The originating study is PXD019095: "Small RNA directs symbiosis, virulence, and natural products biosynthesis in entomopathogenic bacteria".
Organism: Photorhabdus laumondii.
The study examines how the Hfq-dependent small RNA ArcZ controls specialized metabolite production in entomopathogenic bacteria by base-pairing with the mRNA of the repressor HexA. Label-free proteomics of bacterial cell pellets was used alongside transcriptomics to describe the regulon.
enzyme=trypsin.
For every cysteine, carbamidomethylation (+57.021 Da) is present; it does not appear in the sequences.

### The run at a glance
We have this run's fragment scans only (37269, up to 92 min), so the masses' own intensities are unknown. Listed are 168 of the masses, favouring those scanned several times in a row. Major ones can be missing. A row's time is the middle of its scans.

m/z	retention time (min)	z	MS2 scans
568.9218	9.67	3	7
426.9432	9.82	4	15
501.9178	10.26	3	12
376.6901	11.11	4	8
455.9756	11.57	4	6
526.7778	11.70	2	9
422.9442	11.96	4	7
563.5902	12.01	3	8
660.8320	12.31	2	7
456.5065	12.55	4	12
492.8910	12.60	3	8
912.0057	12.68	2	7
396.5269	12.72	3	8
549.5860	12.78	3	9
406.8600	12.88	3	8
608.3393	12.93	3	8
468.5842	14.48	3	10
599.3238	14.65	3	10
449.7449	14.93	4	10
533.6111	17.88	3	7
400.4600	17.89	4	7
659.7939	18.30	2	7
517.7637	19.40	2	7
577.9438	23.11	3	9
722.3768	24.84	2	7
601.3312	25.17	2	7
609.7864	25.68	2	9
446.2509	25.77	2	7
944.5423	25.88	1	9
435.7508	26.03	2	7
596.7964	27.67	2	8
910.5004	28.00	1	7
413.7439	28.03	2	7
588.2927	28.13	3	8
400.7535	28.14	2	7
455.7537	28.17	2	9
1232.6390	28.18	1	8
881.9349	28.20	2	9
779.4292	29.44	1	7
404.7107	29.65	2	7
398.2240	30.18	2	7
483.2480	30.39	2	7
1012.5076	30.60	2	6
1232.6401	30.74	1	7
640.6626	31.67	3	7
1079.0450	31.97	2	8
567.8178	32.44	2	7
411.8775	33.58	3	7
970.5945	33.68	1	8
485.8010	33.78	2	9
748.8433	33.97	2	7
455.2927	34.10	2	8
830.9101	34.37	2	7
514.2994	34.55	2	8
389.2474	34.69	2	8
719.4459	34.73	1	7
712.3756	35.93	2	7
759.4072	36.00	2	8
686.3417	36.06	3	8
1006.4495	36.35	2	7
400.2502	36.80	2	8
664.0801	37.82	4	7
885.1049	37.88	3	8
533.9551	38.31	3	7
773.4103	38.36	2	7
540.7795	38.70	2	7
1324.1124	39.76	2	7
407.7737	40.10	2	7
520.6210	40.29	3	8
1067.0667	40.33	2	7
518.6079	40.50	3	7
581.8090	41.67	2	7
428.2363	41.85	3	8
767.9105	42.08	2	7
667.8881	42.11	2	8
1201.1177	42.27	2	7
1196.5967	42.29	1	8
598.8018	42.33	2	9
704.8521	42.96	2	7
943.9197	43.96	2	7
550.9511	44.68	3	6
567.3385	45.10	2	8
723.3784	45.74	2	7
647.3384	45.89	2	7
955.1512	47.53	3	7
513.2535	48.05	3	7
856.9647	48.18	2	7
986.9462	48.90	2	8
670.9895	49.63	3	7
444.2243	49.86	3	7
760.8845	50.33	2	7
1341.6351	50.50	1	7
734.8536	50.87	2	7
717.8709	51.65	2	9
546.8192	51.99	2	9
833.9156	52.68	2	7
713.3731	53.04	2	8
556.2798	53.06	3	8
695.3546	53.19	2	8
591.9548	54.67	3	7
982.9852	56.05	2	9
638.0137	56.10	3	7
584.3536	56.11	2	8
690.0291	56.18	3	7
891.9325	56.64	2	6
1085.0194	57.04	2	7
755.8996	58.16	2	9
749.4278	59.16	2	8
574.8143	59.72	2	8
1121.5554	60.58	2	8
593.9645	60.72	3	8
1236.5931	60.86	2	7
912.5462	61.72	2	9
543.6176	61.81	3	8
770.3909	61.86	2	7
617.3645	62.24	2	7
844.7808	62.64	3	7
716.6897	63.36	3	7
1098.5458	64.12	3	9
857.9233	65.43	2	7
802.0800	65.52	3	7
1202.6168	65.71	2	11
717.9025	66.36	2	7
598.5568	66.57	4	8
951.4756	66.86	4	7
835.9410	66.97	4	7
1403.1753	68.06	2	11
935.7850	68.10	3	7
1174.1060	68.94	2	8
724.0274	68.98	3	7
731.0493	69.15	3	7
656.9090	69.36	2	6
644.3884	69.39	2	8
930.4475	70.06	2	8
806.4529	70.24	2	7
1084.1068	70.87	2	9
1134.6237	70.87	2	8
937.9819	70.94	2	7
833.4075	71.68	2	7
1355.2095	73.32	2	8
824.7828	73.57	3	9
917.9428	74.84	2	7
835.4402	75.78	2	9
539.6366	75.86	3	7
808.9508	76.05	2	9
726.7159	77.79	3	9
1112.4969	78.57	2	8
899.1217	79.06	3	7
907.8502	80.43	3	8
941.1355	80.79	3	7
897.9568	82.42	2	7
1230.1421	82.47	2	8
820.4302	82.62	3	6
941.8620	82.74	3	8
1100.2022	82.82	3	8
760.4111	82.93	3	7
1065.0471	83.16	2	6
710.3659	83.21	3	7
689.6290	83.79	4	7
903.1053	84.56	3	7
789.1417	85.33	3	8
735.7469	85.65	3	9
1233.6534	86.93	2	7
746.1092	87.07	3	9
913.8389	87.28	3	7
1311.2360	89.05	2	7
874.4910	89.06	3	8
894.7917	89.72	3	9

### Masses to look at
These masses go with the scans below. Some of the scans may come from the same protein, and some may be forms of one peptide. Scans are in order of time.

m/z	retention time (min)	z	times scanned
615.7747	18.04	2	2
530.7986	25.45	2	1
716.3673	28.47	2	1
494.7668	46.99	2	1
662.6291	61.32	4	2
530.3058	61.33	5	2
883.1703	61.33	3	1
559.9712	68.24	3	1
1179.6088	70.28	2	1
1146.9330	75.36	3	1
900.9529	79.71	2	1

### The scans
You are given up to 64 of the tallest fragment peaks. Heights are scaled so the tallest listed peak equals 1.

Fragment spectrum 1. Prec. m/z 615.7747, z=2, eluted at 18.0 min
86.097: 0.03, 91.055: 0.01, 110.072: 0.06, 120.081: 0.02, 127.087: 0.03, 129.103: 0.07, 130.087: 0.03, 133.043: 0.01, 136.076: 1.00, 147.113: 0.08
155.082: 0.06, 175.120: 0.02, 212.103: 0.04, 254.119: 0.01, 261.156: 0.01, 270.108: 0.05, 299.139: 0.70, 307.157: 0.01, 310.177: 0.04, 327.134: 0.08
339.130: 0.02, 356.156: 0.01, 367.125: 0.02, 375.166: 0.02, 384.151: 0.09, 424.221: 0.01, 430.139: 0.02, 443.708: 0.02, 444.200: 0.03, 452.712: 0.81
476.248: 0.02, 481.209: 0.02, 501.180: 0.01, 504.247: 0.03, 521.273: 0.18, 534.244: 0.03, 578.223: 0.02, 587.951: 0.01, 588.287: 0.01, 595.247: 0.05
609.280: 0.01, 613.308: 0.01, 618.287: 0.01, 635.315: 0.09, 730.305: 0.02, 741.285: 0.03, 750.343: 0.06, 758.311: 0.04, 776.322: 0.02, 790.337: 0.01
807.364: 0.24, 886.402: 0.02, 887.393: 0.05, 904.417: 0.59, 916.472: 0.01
Peptide call: YYPGDNPNYK, probability 99%
Fragment ions:
127.087 internal PG-CO
129.103 y1-H2O
130.087 y1-NH3
136.076 immonium Y
147.113 y1
155.082 internal PG
212.103 internal NP
270.108 internal PGD
299.139 a2
310.177 y2
327.134 b2
375.166 internal PNY
384.151 internal PGDN
424.221 y3
443.708 y8-H2O^2+
444.200 y8-NH3^2+
452.712 y8^2+
481.209 b4
504.247 y4-NH3
521.273 y4
534.244 y9^2+
578.223 b5-H2O
595.247 internal PGDNPN
618.287 y5-NH3
635.315 y5
750.343 y6
790.337 y7-NH3
807.364 y7
886.402 y8-H2O
887.393 y8-NH3
904.417 y8

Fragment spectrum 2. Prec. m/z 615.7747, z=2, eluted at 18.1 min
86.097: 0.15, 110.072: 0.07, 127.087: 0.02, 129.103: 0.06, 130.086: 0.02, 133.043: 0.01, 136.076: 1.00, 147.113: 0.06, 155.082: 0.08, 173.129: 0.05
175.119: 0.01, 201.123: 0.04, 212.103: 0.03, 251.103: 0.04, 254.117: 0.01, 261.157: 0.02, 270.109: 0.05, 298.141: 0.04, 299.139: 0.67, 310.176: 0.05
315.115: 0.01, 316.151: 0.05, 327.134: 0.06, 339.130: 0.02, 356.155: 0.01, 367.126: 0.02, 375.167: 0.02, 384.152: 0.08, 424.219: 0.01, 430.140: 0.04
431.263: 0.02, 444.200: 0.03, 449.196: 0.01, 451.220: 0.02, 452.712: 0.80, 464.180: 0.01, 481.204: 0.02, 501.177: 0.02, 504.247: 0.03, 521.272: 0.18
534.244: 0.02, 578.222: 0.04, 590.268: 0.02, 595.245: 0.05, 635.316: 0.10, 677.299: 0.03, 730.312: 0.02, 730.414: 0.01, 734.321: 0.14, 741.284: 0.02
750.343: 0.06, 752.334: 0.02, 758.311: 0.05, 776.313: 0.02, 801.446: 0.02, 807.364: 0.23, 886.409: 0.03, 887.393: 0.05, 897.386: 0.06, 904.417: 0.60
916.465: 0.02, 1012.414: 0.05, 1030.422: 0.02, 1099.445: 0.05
Same precursor as scan 1 and at about the same time. Recurring here: that scan's y3, y4, y5, y6, y7, y8, y8^2+ and y9^2+.
Peptide call: YYPGDNPNYK, probability 99%
Fragment ions:
127.087 internal PG-CO
129.103 y1-H2O
130.086 y1-NH3
136.076 immonium Y
147.113 y1
155.082 internal PG
212.103 internal NP
270.109 internal PGD
299.139 a2
310.176 y2
327.134 b2
375.167 internal PNY
384.152 internal PGDN
424.219 y3
444.200 y8-NH3^2+
452.712 y8^2+
481.204 b4
504.247 y4-NH3
521.272 y4
534.244 y9^2+
578.222 b5-H2O
595.245 internal PGDNPN
635.316 y5
750.343 y6
807.364 y7
886.409 y8-H2O
887.393 y8-NH3
904.417 y8

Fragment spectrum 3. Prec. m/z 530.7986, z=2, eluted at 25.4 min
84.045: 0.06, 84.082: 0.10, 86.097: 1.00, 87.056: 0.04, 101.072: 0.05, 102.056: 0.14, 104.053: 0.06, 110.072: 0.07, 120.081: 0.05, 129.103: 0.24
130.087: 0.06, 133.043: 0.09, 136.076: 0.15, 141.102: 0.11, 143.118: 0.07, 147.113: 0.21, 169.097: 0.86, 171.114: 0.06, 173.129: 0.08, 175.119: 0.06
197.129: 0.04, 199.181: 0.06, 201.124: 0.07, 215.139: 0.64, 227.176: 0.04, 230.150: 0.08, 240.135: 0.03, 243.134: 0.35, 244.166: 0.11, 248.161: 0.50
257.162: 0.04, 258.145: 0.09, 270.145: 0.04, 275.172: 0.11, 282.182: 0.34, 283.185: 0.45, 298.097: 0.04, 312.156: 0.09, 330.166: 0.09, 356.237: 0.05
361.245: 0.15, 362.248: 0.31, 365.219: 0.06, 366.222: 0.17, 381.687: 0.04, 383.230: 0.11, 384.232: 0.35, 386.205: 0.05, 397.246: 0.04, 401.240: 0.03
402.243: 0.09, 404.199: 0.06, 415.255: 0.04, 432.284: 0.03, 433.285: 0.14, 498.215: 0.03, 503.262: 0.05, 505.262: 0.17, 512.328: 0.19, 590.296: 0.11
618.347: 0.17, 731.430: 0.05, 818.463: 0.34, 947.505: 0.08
Peptide call: LESIITEQK, probability 99%
Fragment ions:
84.045 immonium E-H2O
84.082 immonium K-NH3
86.097 immonium L/I
101.072 immonium Q
102.056 immonium E
129.103 y1-H2O
130.087 y1-NH3
147.113 y1
215.139 a2
243.134 b2
257.162 y2-H2O
258.145 y2-NH3
275.172 y2
312.156 b3-H2O
330.166 b3
366.222 y6^2+
386.205 y3-H2O
415.255 internal SIIT
505.262 y4
618.347 y5
731.430 y6
818.463 y7
947.505 y8

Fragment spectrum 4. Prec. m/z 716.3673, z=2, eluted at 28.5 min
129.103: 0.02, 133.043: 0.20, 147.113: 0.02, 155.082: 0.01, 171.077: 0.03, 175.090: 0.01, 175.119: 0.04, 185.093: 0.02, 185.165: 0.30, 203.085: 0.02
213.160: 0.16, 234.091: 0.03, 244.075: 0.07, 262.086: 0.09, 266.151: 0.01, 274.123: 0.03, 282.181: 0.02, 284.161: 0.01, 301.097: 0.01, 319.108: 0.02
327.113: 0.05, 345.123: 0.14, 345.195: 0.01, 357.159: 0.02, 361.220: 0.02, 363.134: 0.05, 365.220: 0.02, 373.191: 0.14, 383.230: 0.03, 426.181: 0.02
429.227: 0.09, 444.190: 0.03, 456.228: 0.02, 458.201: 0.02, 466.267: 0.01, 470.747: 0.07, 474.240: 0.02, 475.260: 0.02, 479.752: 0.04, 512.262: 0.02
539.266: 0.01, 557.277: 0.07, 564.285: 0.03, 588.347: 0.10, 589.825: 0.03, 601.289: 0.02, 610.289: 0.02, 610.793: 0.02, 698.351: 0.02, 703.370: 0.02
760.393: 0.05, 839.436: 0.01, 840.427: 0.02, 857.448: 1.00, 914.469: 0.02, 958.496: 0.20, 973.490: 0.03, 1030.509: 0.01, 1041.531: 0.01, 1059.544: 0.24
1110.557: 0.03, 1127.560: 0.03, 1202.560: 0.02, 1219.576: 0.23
Peptide call: VICTTPGDLNSVR, probability 99%
Fragment ions:
133.043 immonium C(cam)
155.082 internal PG
175.119 y1
185.165 a2
213.160 b2
234.091 internal CT-CO
244.075 internal CT-H2O
262.086 internal CT
274.123 internal IC
345.123 internal CTT-H2O
345.195 a3
361.220 y3
363.134 internal CTT
373.191 b3
429.227 y8^2+
456.228 b4-H2O
470.747 y9-H2O^2+
474.240 b4
475.260 y4
479.752 y9^2+
557.277 b5-H2O
588.347 y5
601.289 y11-H2O^2+
610.289 y11^2+
610.793 y11^2+ 13C
703.370 y6
760.393 y7
839.436 y8-H2O
840.427 y8-NH3
857.448 y8
958.496 y9
1041.531 y10-H2O
1059.544 y10
1219.576 y11

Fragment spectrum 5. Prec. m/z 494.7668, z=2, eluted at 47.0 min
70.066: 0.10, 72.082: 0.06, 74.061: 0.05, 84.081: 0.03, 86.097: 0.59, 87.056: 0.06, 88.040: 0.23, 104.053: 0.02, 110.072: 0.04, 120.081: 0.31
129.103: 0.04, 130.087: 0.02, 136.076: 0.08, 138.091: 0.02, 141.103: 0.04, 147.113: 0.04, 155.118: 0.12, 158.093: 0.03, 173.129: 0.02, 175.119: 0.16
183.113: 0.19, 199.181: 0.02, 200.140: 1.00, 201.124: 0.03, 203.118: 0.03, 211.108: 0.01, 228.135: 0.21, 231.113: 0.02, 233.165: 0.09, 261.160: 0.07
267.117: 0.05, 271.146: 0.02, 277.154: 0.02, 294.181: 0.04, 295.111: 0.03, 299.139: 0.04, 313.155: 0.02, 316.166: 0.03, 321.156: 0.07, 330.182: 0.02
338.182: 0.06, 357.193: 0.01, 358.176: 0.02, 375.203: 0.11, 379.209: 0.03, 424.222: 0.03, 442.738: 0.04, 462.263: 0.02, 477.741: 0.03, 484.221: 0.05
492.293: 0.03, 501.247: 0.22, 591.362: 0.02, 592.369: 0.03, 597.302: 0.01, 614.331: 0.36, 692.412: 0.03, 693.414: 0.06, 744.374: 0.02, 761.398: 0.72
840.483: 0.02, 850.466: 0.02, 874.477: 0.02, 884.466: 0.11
Peptide call: NLFLYYR, probability 99%
Fragment ions:
86.097 immonium L/I
87.056 a1
120.081 immonium F
136.076 immonium Y
158.093 y1-NH3
175.119 y1
200.140 a2
211.108 b2-NH3
228.135 b2
233.165 internal LF-CO
261.160 internal LF
277.154 internal LY
321.156 y2-NH3
338.182 y2
357.193 b3-H2O
358.176 b3-NH3
375.203 b3
424.222 internal FLY
484.221 y3-NH3
501.247 y3
597.302 y4-NH3
614.331 y4
744.374 y5-NH3
761.398 y5
874.477 y6

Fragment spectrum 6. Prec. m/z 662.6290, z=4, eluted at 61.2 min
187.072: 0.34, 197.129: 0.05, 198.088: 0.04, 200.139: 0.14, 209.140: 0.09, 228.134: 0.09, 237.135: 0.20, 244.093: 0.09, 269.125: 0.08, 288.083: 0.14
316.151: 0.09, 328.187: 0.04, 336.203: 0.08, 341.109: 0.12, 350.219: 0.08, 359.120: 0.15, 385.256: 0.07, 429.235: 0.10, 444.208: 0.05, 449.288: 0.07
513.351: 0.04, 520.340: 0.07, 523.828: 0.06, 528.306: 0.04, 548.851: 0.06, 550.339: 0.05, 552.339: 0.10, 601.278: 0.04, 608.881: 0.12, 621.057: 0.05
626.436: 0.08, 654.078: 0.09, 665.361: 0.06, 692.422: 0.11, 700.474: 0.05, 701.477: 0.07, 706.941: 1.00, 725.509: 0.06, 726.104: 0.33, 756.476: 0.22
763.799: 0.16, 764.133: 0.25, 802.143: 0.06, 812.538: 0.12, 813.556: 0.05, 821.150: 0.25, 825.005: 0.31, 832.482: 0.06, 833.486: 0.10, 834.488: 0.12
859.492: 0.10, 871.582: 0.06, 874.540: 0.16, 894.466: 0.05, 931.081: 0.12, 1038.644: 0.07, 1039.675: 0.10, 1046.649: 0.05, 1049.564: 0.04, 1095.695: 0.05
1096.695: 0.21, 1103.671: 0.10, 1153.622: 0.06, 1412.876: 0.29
Peptide call: ADGDLTDVLVHVPVIGPHSVIKPLR, probability 99%
Fragment ions:
187.072 b2
197.129 internal VP
209.140 internal VH-CO
237.135 internal VH
244.093 b3
288.083 internal DGD
316.151 internal TDV
328.187 internal DVL
336.203 internal VHV
341.109 b4-H2O
350.219 internal LVH
359.120 b4
385.256 y3
429.235 internal LTDV
449.288 internal VLVH
513.351 y4
523.828 y9^2+
550.339 y15^3+
552.339 y10^2+
608.881 y11^2+
621.057 y17^3+
626.436 y5
654.078 y18^3+
692.422 y19^3+
706.941 y13^2+
725.509 y6
726.104 y20^3+
756.476 y14^2+
763.799 y21^3+
764.133 y21^3+ 13C
802.143 y22^3+
812.538 y7
821.150 y23^3+
825.005 y15^2+
859.492 y24^3+
874.540 y16^2+
931.081 y17^2+
1046.649 y9
1103.671 y10
1412.876 y13

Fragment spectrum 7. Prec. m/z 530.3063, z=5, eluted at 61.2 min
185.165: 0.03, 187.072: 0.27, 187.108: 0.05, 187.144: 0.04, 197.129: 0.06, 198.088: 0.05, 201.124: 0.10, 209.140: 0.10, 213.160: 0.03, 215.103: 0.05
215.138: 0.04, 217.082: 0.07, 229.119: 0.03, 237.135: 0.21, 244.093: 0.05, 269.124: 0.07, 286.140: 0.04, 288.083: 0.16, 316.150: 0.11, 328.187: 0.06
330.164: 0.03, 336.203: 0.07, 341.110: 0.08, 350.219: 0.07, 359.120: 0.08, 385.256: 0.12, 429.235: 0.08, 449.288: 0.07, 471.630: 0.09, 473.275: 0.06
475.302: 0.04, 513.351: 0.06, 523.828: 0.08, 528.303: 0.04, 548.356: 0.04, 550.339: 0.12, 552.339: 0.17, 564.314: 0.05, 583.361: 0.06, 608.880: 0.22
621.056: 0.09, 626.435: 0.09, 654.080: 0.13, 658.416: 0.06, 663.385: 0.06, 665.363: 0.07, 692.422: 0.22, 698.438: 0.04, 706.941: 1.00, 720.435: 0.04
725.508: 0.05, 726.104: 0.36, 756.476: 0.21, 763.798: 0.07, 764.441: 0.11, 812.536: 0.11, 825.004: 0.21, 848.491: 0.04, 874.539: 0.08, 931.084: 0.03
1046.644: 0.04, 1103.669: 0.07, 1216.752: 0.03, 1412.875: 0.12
The same neutral mass as scan 6, in a different charge state and at about the same time. Shared peaks include that scan's y15^3+, y16^2+, y17^2+, y17^3+, y18^3+, y19^3+, y20^3+ and y21^3+.
Peptide call: ADGDLTDVLVHVPVIGPHSVIKPLR, probability 99%
Fragment ions:
185.165 internal VL-CO
187.072 b2
187.108 internal SV
187.144 internal LT-CO
197.129 internal VP
201.124 internal DL-CO
209.140 internal VH-CO
213.160 internal VL
215.103 internal DV
215.138 internal LT
217.082 internal TD
229.119 internal DL
237.135 internal VH
244.093 b3
286.140 internal GDL
288.083 internal DGD
316.150 internal TDV
328.187 internal DVL
330.164 internal DLT
336.203 internal VHV
341.110 b4-H2O
350.219 internal LVH
359.120 b4
385.256 y3
429.235 internal LTDV
449.288 internal VLVH
471.630 y13^3+
475.302 y8^2+
513.351 y4
523.828 y9^2+
550.339 y15^3+
552.339 y10^2+
583.361 y16^3+
608.880 y11^2+
621.056 y17^3+
626.435 y5
654.080 y18^3+
658.416 y12^2+
692.422 y19^3+
706.941 y13^2+
725.508 y6
726.104 y20^3+
756.476 y14^2+
763.798 y21^3+
812.536 y7
825.004 y15^2+
874.539 y16^2+
931.084 y17^2+
1046.644 y9
1103.669 y10
1216.752 y11
1412.875 y13

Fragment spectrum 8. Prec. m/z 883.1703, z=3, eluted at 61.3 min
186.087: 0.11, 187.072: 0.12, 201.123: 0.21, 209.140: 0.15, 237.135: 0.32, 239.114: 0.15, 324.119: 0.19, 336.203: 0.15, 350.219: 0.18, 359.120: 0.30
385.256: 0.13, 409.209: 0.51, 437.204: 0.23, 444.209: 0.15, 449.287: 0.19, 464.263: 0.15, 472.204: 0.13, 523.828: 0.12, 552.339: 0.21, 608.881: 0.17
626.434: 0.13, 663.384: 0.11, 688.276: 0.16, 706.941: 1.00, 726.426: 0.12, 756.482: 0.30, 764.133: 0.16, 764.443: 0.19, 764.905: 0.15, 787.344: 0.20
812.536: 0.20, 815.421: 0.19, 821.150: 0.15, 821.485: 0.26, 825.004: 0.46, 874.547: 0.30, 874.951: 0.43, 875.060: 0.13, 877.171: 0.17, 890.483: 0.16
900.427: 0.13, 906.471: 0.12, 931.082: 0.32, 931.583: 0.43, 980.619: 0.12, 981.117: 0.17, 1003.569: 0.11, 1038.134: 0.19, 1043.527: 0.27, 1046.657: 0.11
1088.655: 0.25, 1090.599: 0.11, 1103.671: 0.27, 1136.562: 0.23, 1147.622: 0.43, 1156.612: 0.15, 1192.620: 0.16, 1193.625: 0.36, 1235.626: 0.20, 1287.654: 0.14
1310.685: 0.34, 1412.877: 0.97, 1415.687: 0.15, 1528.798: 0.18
The same neutral mass as scan 6, at another charge and at about the same time. The peaks in common include that scan's y11^2+, y13, y13^2+, y14^2+, y15^2+, y16^2+, y17^2+ and y23^3+.
Peptide call: ADGDLTDVLVHVPVIGPHSVIKPLR, probability 99%
Fragment ions:
187.072 b2
209.140 internal VH-CO
237.135 internal VH
336.203 internal VHV
350.219 internal LVH
359.120 b4
385.256 y3
444.209 a5
449.287 internal VLVH
472.204 b5
523.828 y9^2+
552.339 y10^2+
608.881 y11^2+
626.434 y5
688.276 b7
706.941 y13^2+
756.482 y14^2+
787.344 b8
812.536 y7
821.150 y23^3+
821.485 y23^3+ 13C
825.004 y15^2+
874.547 y16^2+
875.060 y16^2+ 13C
877.171 precursor-H2O^3+
900.427 b9
931.082 y17^2+
931.583 y8-H2O
980.619 y18^2+
981.117 y18^2+ 13C
1038.134 y19^2+
1046.657 y9
1088.655 y20^2+
1103.671 y10
1136.562 b11
1235.626 b12
1412.877 y13
Probable second peptide in the scan: EPDIYGSLTLDDIVSK (2+, m/z 882.95): y8 890.483, y9 1003.569, y10 1090.599, y11 1147.622, y12 1310.685

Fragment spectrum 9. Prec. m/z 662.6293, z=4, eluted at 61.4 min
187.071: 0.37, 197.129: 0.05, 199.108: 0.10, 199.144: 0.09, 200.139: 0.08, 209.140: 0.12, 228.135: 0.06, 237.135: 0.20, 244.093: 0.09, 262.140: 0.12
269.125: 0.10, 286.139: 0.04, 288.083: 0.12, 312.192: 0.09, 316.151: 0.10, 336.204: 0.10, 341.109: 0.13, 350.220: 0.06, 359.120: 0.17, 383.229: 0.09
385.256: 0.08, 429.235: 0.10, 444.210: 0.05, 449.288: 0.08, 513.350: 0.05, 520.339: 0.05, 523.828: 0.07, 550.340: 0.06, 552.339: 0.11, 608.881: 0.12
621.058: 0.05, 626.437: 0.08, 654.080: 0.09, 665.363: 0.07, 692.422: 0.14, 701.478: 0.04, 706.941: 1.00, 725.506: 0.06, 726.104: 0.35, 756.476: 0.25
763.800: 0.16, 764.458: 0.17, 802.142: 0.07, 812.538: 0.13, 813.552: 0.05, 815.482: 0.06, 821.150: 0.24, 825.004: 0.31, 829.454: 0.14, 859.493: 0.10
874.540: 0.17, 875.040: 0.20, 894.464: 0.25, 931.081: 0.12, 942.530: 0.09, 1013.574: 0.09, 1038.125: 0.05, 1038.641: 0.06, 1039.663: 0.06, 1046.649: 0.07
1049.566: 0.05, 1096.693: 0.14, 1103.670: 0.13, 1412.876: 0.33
Same neutral mass as scan 8, in a different charge state and at about the same time. Shared peaks include scan 8's y13, y13^2+, y14^2+, y15^2+, y16^2+, y17^2+, y19^2+ and y23^3+.
Peptide call: ADGDLTDVLVHVPVIGPHSVIKPLR, probability 99%
Fragment ions:
187.071 b2
197.129 internal VP
209.140 internal VH-CO
237.135 internal VH
244.093 b3
286.139 internal GDL
288.083 internal DGD
316.151 internal TDV
336.204 internal VHV
341.109 b4-H2O
350.220 internal LVH
359.120 b4
385.256 y3
429.235 internal LTDV
449.288 internal VLVH
513.350 y4
523.828 y9^2+
550.340 y15^3+
552.339 y10^2+
608.881 y11^2+
621.058 y17^3+
626.437 y5
654.080 y18^3+
692.422 y19^3+
706.941 y13^2+
725.506 y6
726.104 y20^3+
756.476 y14^2+
763.800 y21^3+
802.142 y22^3+
812.538 y7
813.552 y7 13C
821.150 y23^3+
825.004 y15^2+
859.493 y24^3+
874.540 y16^2+
875.040 y16^2+ 13C
931.081 y17^2+
1038.125 y19^2+
1038.641 y19^2+ 13C
1046.649 y9
1103.670 y10
1412.876 y13

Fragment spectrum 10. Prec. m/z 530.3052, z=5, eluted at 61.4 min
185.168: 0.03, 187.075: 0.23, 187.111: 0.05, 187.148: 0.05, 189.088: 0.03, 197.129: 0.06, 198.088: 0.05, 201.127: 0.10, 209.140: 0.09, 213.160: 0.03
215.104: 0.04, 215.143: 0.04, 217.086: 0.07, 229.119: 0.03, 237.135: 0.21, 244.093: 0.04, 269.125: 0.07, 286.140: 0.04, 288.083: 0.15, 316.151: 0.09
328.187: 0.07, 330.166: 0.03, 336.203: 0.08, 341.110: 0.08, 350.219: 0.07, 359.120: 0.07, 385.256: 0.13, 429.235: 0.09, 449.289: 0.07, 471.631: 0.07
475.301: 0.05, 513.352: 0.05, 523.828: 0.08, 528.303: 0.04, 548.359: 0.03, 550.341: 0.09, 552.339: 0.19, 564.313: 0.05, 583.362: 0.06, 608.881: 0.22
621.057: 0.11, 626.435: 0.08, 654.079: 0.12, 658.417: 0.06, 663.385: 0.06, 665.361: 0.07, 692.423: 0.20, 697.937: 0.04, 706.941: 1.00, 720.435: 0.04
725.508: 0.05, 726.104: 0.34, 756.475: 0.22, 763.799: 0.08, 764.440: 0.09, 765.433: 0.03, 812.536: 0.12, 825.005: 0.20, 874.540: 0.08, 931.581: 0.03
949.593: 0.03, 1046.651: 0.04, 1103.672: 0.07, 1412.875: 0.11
Same neutral mass as scan 8, in a different charge state and at about the same time. Shared peaks include that scan's y10, y10^2+, y11^2+, y13, y13^2+, y14^2+, y15^2+ and y16^2+.
Peptide call: ADGDLTDVLVHVPVIGPHSVIKPLR, probability 99%
Fragment ions:
185.168 internal VL-CO
187.111 internal SV
187.148 internal LT-CO
189.088 internal TD-CO
197.129 internal VP
201.127 internal DL-CO
209.140 internal VH-CO
213.160 internal VL
215.104 internal DV
215.143 internal LT
217.086 internal TD
229.119 internal DL
237.135 internal VH
244.093 b3
286.140 internal GDL
288.083 internal DGD
316.151 internal TDV
328.187 internal DVL
330.166 internal DLT
336.203 internal VHV
341.110 b4-H2O
350.219 internal LVH
359.120 b4
385.256 y3
429.235 internal LTDV
449.289 internal VLVH
471.631 y13^3+
475.301 y8^2+
513.352 y4
523.828 y9^2+
550.341 y15^3+
552.339 y10^2+
583.362 y16^3+
608.881 y11^2+
621.057 y17^3+
626.435 y5
654.079 y18^3+
658.417 y12^2+
692.423 y19^3+
697.937 y13-H2O^2+
706.941 y13^2+
725.508 y6
726.104 y20^3+
756.475 y14^2+
763.799 y21^3+
812.536 y7
825.005 y15^2+
874.540 y16^2+
931.581 y8-H2O
949.593 y8
1046.651 y9
1103.672 y10
1412.875 y13

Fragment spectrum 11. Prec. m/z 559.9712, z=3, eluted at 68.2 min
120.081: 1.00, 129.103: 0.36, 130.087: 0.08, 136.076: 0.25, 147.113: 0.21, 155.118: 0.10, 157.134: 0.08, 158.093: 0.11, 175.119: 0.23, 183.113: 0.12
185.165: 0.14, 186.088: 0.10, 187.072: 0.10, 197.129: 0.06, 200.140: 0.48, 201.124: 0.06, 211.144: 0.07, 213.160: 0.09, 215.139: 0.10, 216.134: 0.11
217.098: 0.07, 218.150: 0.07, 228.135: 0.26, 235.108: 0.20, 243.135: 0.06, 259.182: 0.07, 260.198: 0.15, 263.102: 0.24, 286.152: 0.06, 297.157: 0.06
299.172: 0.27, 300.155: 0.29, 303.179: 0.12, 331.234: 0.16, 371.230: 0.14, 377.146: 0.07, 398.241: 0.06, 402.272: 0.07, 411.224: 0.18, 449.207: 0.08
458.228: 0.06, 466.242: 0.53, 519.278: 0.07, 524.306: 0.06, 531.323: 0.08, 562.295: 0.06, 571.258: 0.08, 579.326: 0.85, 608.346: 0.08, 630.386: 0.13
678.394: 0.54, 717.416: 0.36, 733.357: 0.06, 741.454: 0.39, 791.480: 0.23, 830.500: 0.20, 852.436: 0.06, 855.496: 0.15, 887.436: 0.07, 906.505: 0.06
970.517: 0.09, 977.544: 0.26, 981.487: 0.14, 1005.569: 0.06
Peptide call: NLAGMTLGELVLYQR, probability 99%
Fragment ions:
136.076 immonium Y
158.093 y1-NH3
175.119 y1
200.140 a2
228.135 b2
286.152 y2-NH3
299.172 b3
300.155 internal LGE
303.179 y2
466.242 y3
562.295 y4-NH3
571.258 b6-NH3
579.326 y4
678.394 y5
791.480 y6
887.436 b9
977.544 y8

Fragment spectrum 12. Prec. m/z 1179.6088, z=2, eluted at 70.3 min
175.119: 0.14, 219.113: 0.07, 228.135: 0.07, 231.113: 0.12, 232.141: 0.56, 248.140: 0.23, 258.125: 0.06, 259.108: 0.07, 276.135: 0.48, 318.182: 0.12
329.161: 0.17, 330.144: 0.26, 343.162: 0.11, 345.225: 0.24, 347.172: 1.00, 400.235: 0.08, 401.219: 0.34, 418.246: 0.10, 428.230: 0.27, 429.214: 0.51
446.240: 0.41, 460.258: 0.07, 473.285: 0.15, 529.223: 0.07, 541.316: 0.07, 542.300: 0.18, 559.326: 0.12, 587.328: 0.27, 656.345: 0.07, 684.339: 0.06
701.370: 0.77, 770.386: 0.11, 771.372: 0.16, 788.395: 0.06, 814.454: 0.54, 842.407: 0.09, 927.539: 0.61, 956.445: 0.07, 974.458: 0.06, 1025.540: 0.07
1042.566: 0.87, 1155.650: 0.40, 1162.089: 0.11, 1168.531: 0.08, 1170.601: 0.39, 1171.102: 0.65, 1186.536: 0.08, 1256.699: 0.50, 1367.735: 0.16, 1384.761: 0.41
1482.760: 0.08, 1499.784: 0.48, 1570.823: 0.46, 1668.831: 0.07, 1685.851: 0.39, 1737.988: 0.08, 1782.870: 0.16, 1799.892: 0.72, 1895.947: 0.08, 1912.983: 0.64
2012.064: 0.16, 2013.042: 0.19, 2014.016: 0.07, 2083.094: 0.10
Peptide call: QFAVLNDADQTIDLLNNQIGR, probability 99%
Fragment ions:
175.119 y1
219.113 internal FA
228.135 internal LN
232.141 y2
248.140 a2
258.125 b2-H2O
259.108 b2-NH3
276.135 b2
318.182 internal FAV
329.161 b3-H2O
330.144 b3-NH3
343.162 internal LND
345.225 y3
347.172 b3
418.246 a4
428.230 b4-H2O
429.214 b4-NH3
446.240 b4
473.285 y4
541.316 b5-H2O
542.300 b5-NH3
559.326 b5
587.328 y5
656.345 b6-NH3
684.339 y6-NH3
701.370 y6
770.386 b7-H2O
771.372 b7-NH3
788.395 b7
814.454 y7
842.407 b8-NH3
927.539 y8
956.445 b9-H2O
974.458 b9
1025.540 y9-NH3
1042.566 y9
1155.650 y10
1170.601 precursor-H2O^2+
1171.102 precursor-NH3^2+
1186.536 b11-NH3
1256.699 y11
1367.735 y12-NH3
1384.761 y12
1482.760 y13-NH3
1499.784 y13
1570.823 y14
1668.831 y15-NH3
1685.851 y15
1782.870 y16-NH3
1799.892 y16
1895.947 y17-NH3
1912.983 y17
2083.094 y19

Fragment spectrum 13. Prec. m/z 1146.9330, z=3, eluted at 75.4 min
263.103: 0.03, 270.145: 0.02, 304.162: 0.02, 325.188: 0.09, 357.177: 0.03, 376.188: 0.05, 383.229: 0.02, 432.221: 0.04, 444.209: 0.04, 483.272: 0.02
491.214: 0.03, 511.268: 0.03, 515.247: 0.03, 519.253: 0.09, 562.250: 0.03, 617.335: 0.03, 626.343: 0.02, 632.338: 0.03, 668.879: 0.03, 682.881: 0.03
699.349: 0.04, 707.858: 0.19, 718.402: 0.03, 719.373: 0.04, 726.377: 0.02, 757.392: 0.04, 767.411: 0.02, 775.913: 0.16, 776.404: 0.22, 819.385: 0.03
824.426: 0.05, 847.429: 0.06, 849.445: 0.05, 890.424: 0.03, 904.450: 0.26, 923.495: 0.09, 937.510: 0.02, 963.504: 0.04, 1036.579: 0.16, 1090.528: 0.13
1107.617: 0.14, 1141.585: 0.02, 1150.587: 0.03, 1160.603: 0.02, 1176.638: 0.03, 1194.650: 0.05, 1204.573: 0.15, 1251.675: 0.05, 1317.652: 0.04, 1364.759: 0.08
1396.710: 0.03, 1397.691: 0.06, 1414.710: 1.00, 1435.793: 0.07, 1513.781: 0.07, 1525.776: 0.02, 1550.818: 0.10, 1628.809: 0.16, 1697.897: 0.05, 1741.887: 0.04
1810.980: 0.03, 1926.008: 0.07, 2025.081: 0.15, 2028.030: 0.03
Peptide call: VTSITQGHVIASGLADFIDVPINWGAGSISGAER, probability 99%
Fragment ions:
263.103 internal DF
270.145 b3-H2O
304.162 y2
325.188 internal PIN
357.177 internal GLAD
376.188 internal DFI
383.229 b4-H2O
432.221 y4
491.214 internal DFID
511.268 internal PINW
519.253 y5
617.335 b13-H2O^2+
626.343 b13^2+
632.338 y6
682.881 b14^2+
699.349 y14-NH3^2+
707.858 y14^2+
718.402 b15^2+
719.373 y7
757.392 y15^2+
775.913 b16^2+
776.404 b16^2+ 13C
824.426 b8
847.429 y9
849.445 b17^2+
904.450 y10
923.495 b9
963.504 b19^2+
1036.579 b10
1090.528 y11
1107.617 b11
1176.638 b12-H2O
1194.650 b12
1204.573 y12
1251.675 b13
1317.652 y13
1364.759 b14
1396.710 y14-H2O
1397.691 y14-NH3
1414.710 y14
1435.793 b15
1513.781 y15
1550.818 b16
1628.809 y16
1697.897 b17
1741.887 y17
1810.980 b18
1926.008 b19
2025.081 b20

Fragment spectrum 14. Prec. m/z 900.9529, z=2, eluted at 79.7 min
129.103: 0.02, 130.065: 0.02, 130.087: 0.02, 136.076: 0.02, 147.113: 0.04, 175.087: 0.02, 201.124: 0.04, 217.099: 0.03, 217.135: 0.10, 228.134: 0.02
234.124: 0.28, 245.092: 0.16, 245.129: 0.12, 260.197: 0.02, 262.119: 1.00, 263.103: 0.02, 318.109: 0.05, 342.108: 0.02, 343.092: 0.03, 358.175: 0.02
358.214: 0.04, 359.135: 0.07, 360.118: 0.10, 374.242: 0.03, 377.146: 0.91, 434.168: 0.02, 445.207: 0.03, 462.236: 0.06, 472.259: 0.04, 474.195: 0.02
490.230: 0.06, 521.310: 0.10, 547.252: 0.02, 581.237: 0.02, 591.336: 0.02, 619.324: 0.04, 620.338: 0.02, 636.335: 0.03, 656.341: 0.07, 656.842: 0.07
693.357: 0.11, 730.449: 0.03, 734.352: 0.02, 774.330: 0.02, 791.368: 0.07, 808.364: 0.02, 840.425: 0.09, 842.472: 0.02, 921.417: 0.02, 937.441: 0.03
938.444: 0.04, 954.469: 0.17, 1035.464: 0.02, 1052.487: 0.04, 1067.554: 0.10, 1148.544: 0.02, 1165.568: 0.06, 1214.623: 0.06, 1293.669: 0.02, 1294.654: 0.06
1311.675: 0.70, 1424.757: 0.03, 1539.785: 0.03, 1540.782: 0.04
Peptide call: NFDIPFINFGDFNIK, probability 99%
Fragment ions:
129.103 y1-H2O
130.087 y1-NH3
147.113 y1
217.135 internal PF-CO
228.134 internal IN
234.124 a2
245.092 b2-NH3
245.129 internal PF
260.197 y2
262.119 b2
263.103 internal FD
358.214 internal IPF
359.135 b3-H2O
360.118 b3-NH3
374.242 y3
377.146 b3
434.168 internal NFGD
462.236 a4
472.259 internal PFIN
490.230 b4
521.310 y4
619.324 internal PFINF
620.338 internal PFINF 13C
636.335 y5
656.341 y11^2+
656.842 y11^2+ 13C
693.357 y6
734.352 b6
840.425 y7
937.441 y8-NH3
954.469 y8
1067.554 y9
1148.544 b10-NH3
1165.568 b10
1214.623 y10
1293.669 y11-H2O
1294.654 y11-NH3
1311.675 y11
1424.757 y12
1539.785 y13
1540.782 y13 13C

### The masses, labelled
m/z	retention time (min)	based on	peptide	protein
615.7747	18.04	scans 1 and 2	YYPGDNPNYK	Uncharacterized protein (A0A6L9JNW5)
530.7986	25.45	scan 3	LESIITEQK	DUF6973 domain-containing protein (A0A6L9JVI2)
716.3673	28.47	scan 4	VICTTPGDLNSVR	Uncharacterized protein (A0A6L9JNW5)
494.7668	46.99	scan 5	NLFLYYR	DUF6973 domain-containing protein (A0A6L9JVI2)
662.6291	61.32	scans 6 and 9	ADGDLTDVLVHVPVIGPHSVIKPLR	Uncharacterized protein (A0A6L9JNW5)
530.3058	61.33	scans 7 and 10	ADGDLTDVLVHVPVIGPHSVIKPLR	Uncharacterized protein (A0A6L9JNW5)
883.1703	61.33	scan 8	ADGDLTDVLVHVPVIGPHSVIKPLR	Uncharacterized protein (A0A6L9JNW5)
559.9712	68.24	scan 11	NLAGMTLGELVLYQR	DUF6973 domain-containing protein (A0A6L9JVI2)
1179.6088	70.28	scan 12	QFAVLNDADQTIDLLNNQIGR	DUF6973 domain-containing protein (A0A6L9JVI2)
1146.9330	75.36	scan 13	VTSITQGHVIASGLADFIDVPINWGAGSISGAER	DUF6973 domain-containing protein (A0A6L9JVI2)
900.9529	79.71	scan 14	NFDIPFINFGDFNIK	DUF6973 domain-containing protein (A0A6L9JVI2)

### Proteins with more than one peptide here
- Scans 1, 2, 4, 6, 7, 8, 9 and 10: 3 peptides of Uncharacterized protein (GPY51_05935, A0A6L9JNW5). These scans cover residues 48-72, 101-110 and 129-141 of its 145 residues.
- Scans 3, 5, 11, 12, 13 and 14: 6 peptides of DUF6973 domain-containing protein (GPY51_24300, A0A6L9JVI2). These scans cover residues 29-77, 101-109, 122-136, 230-236 and 380-400 of its 464 residues.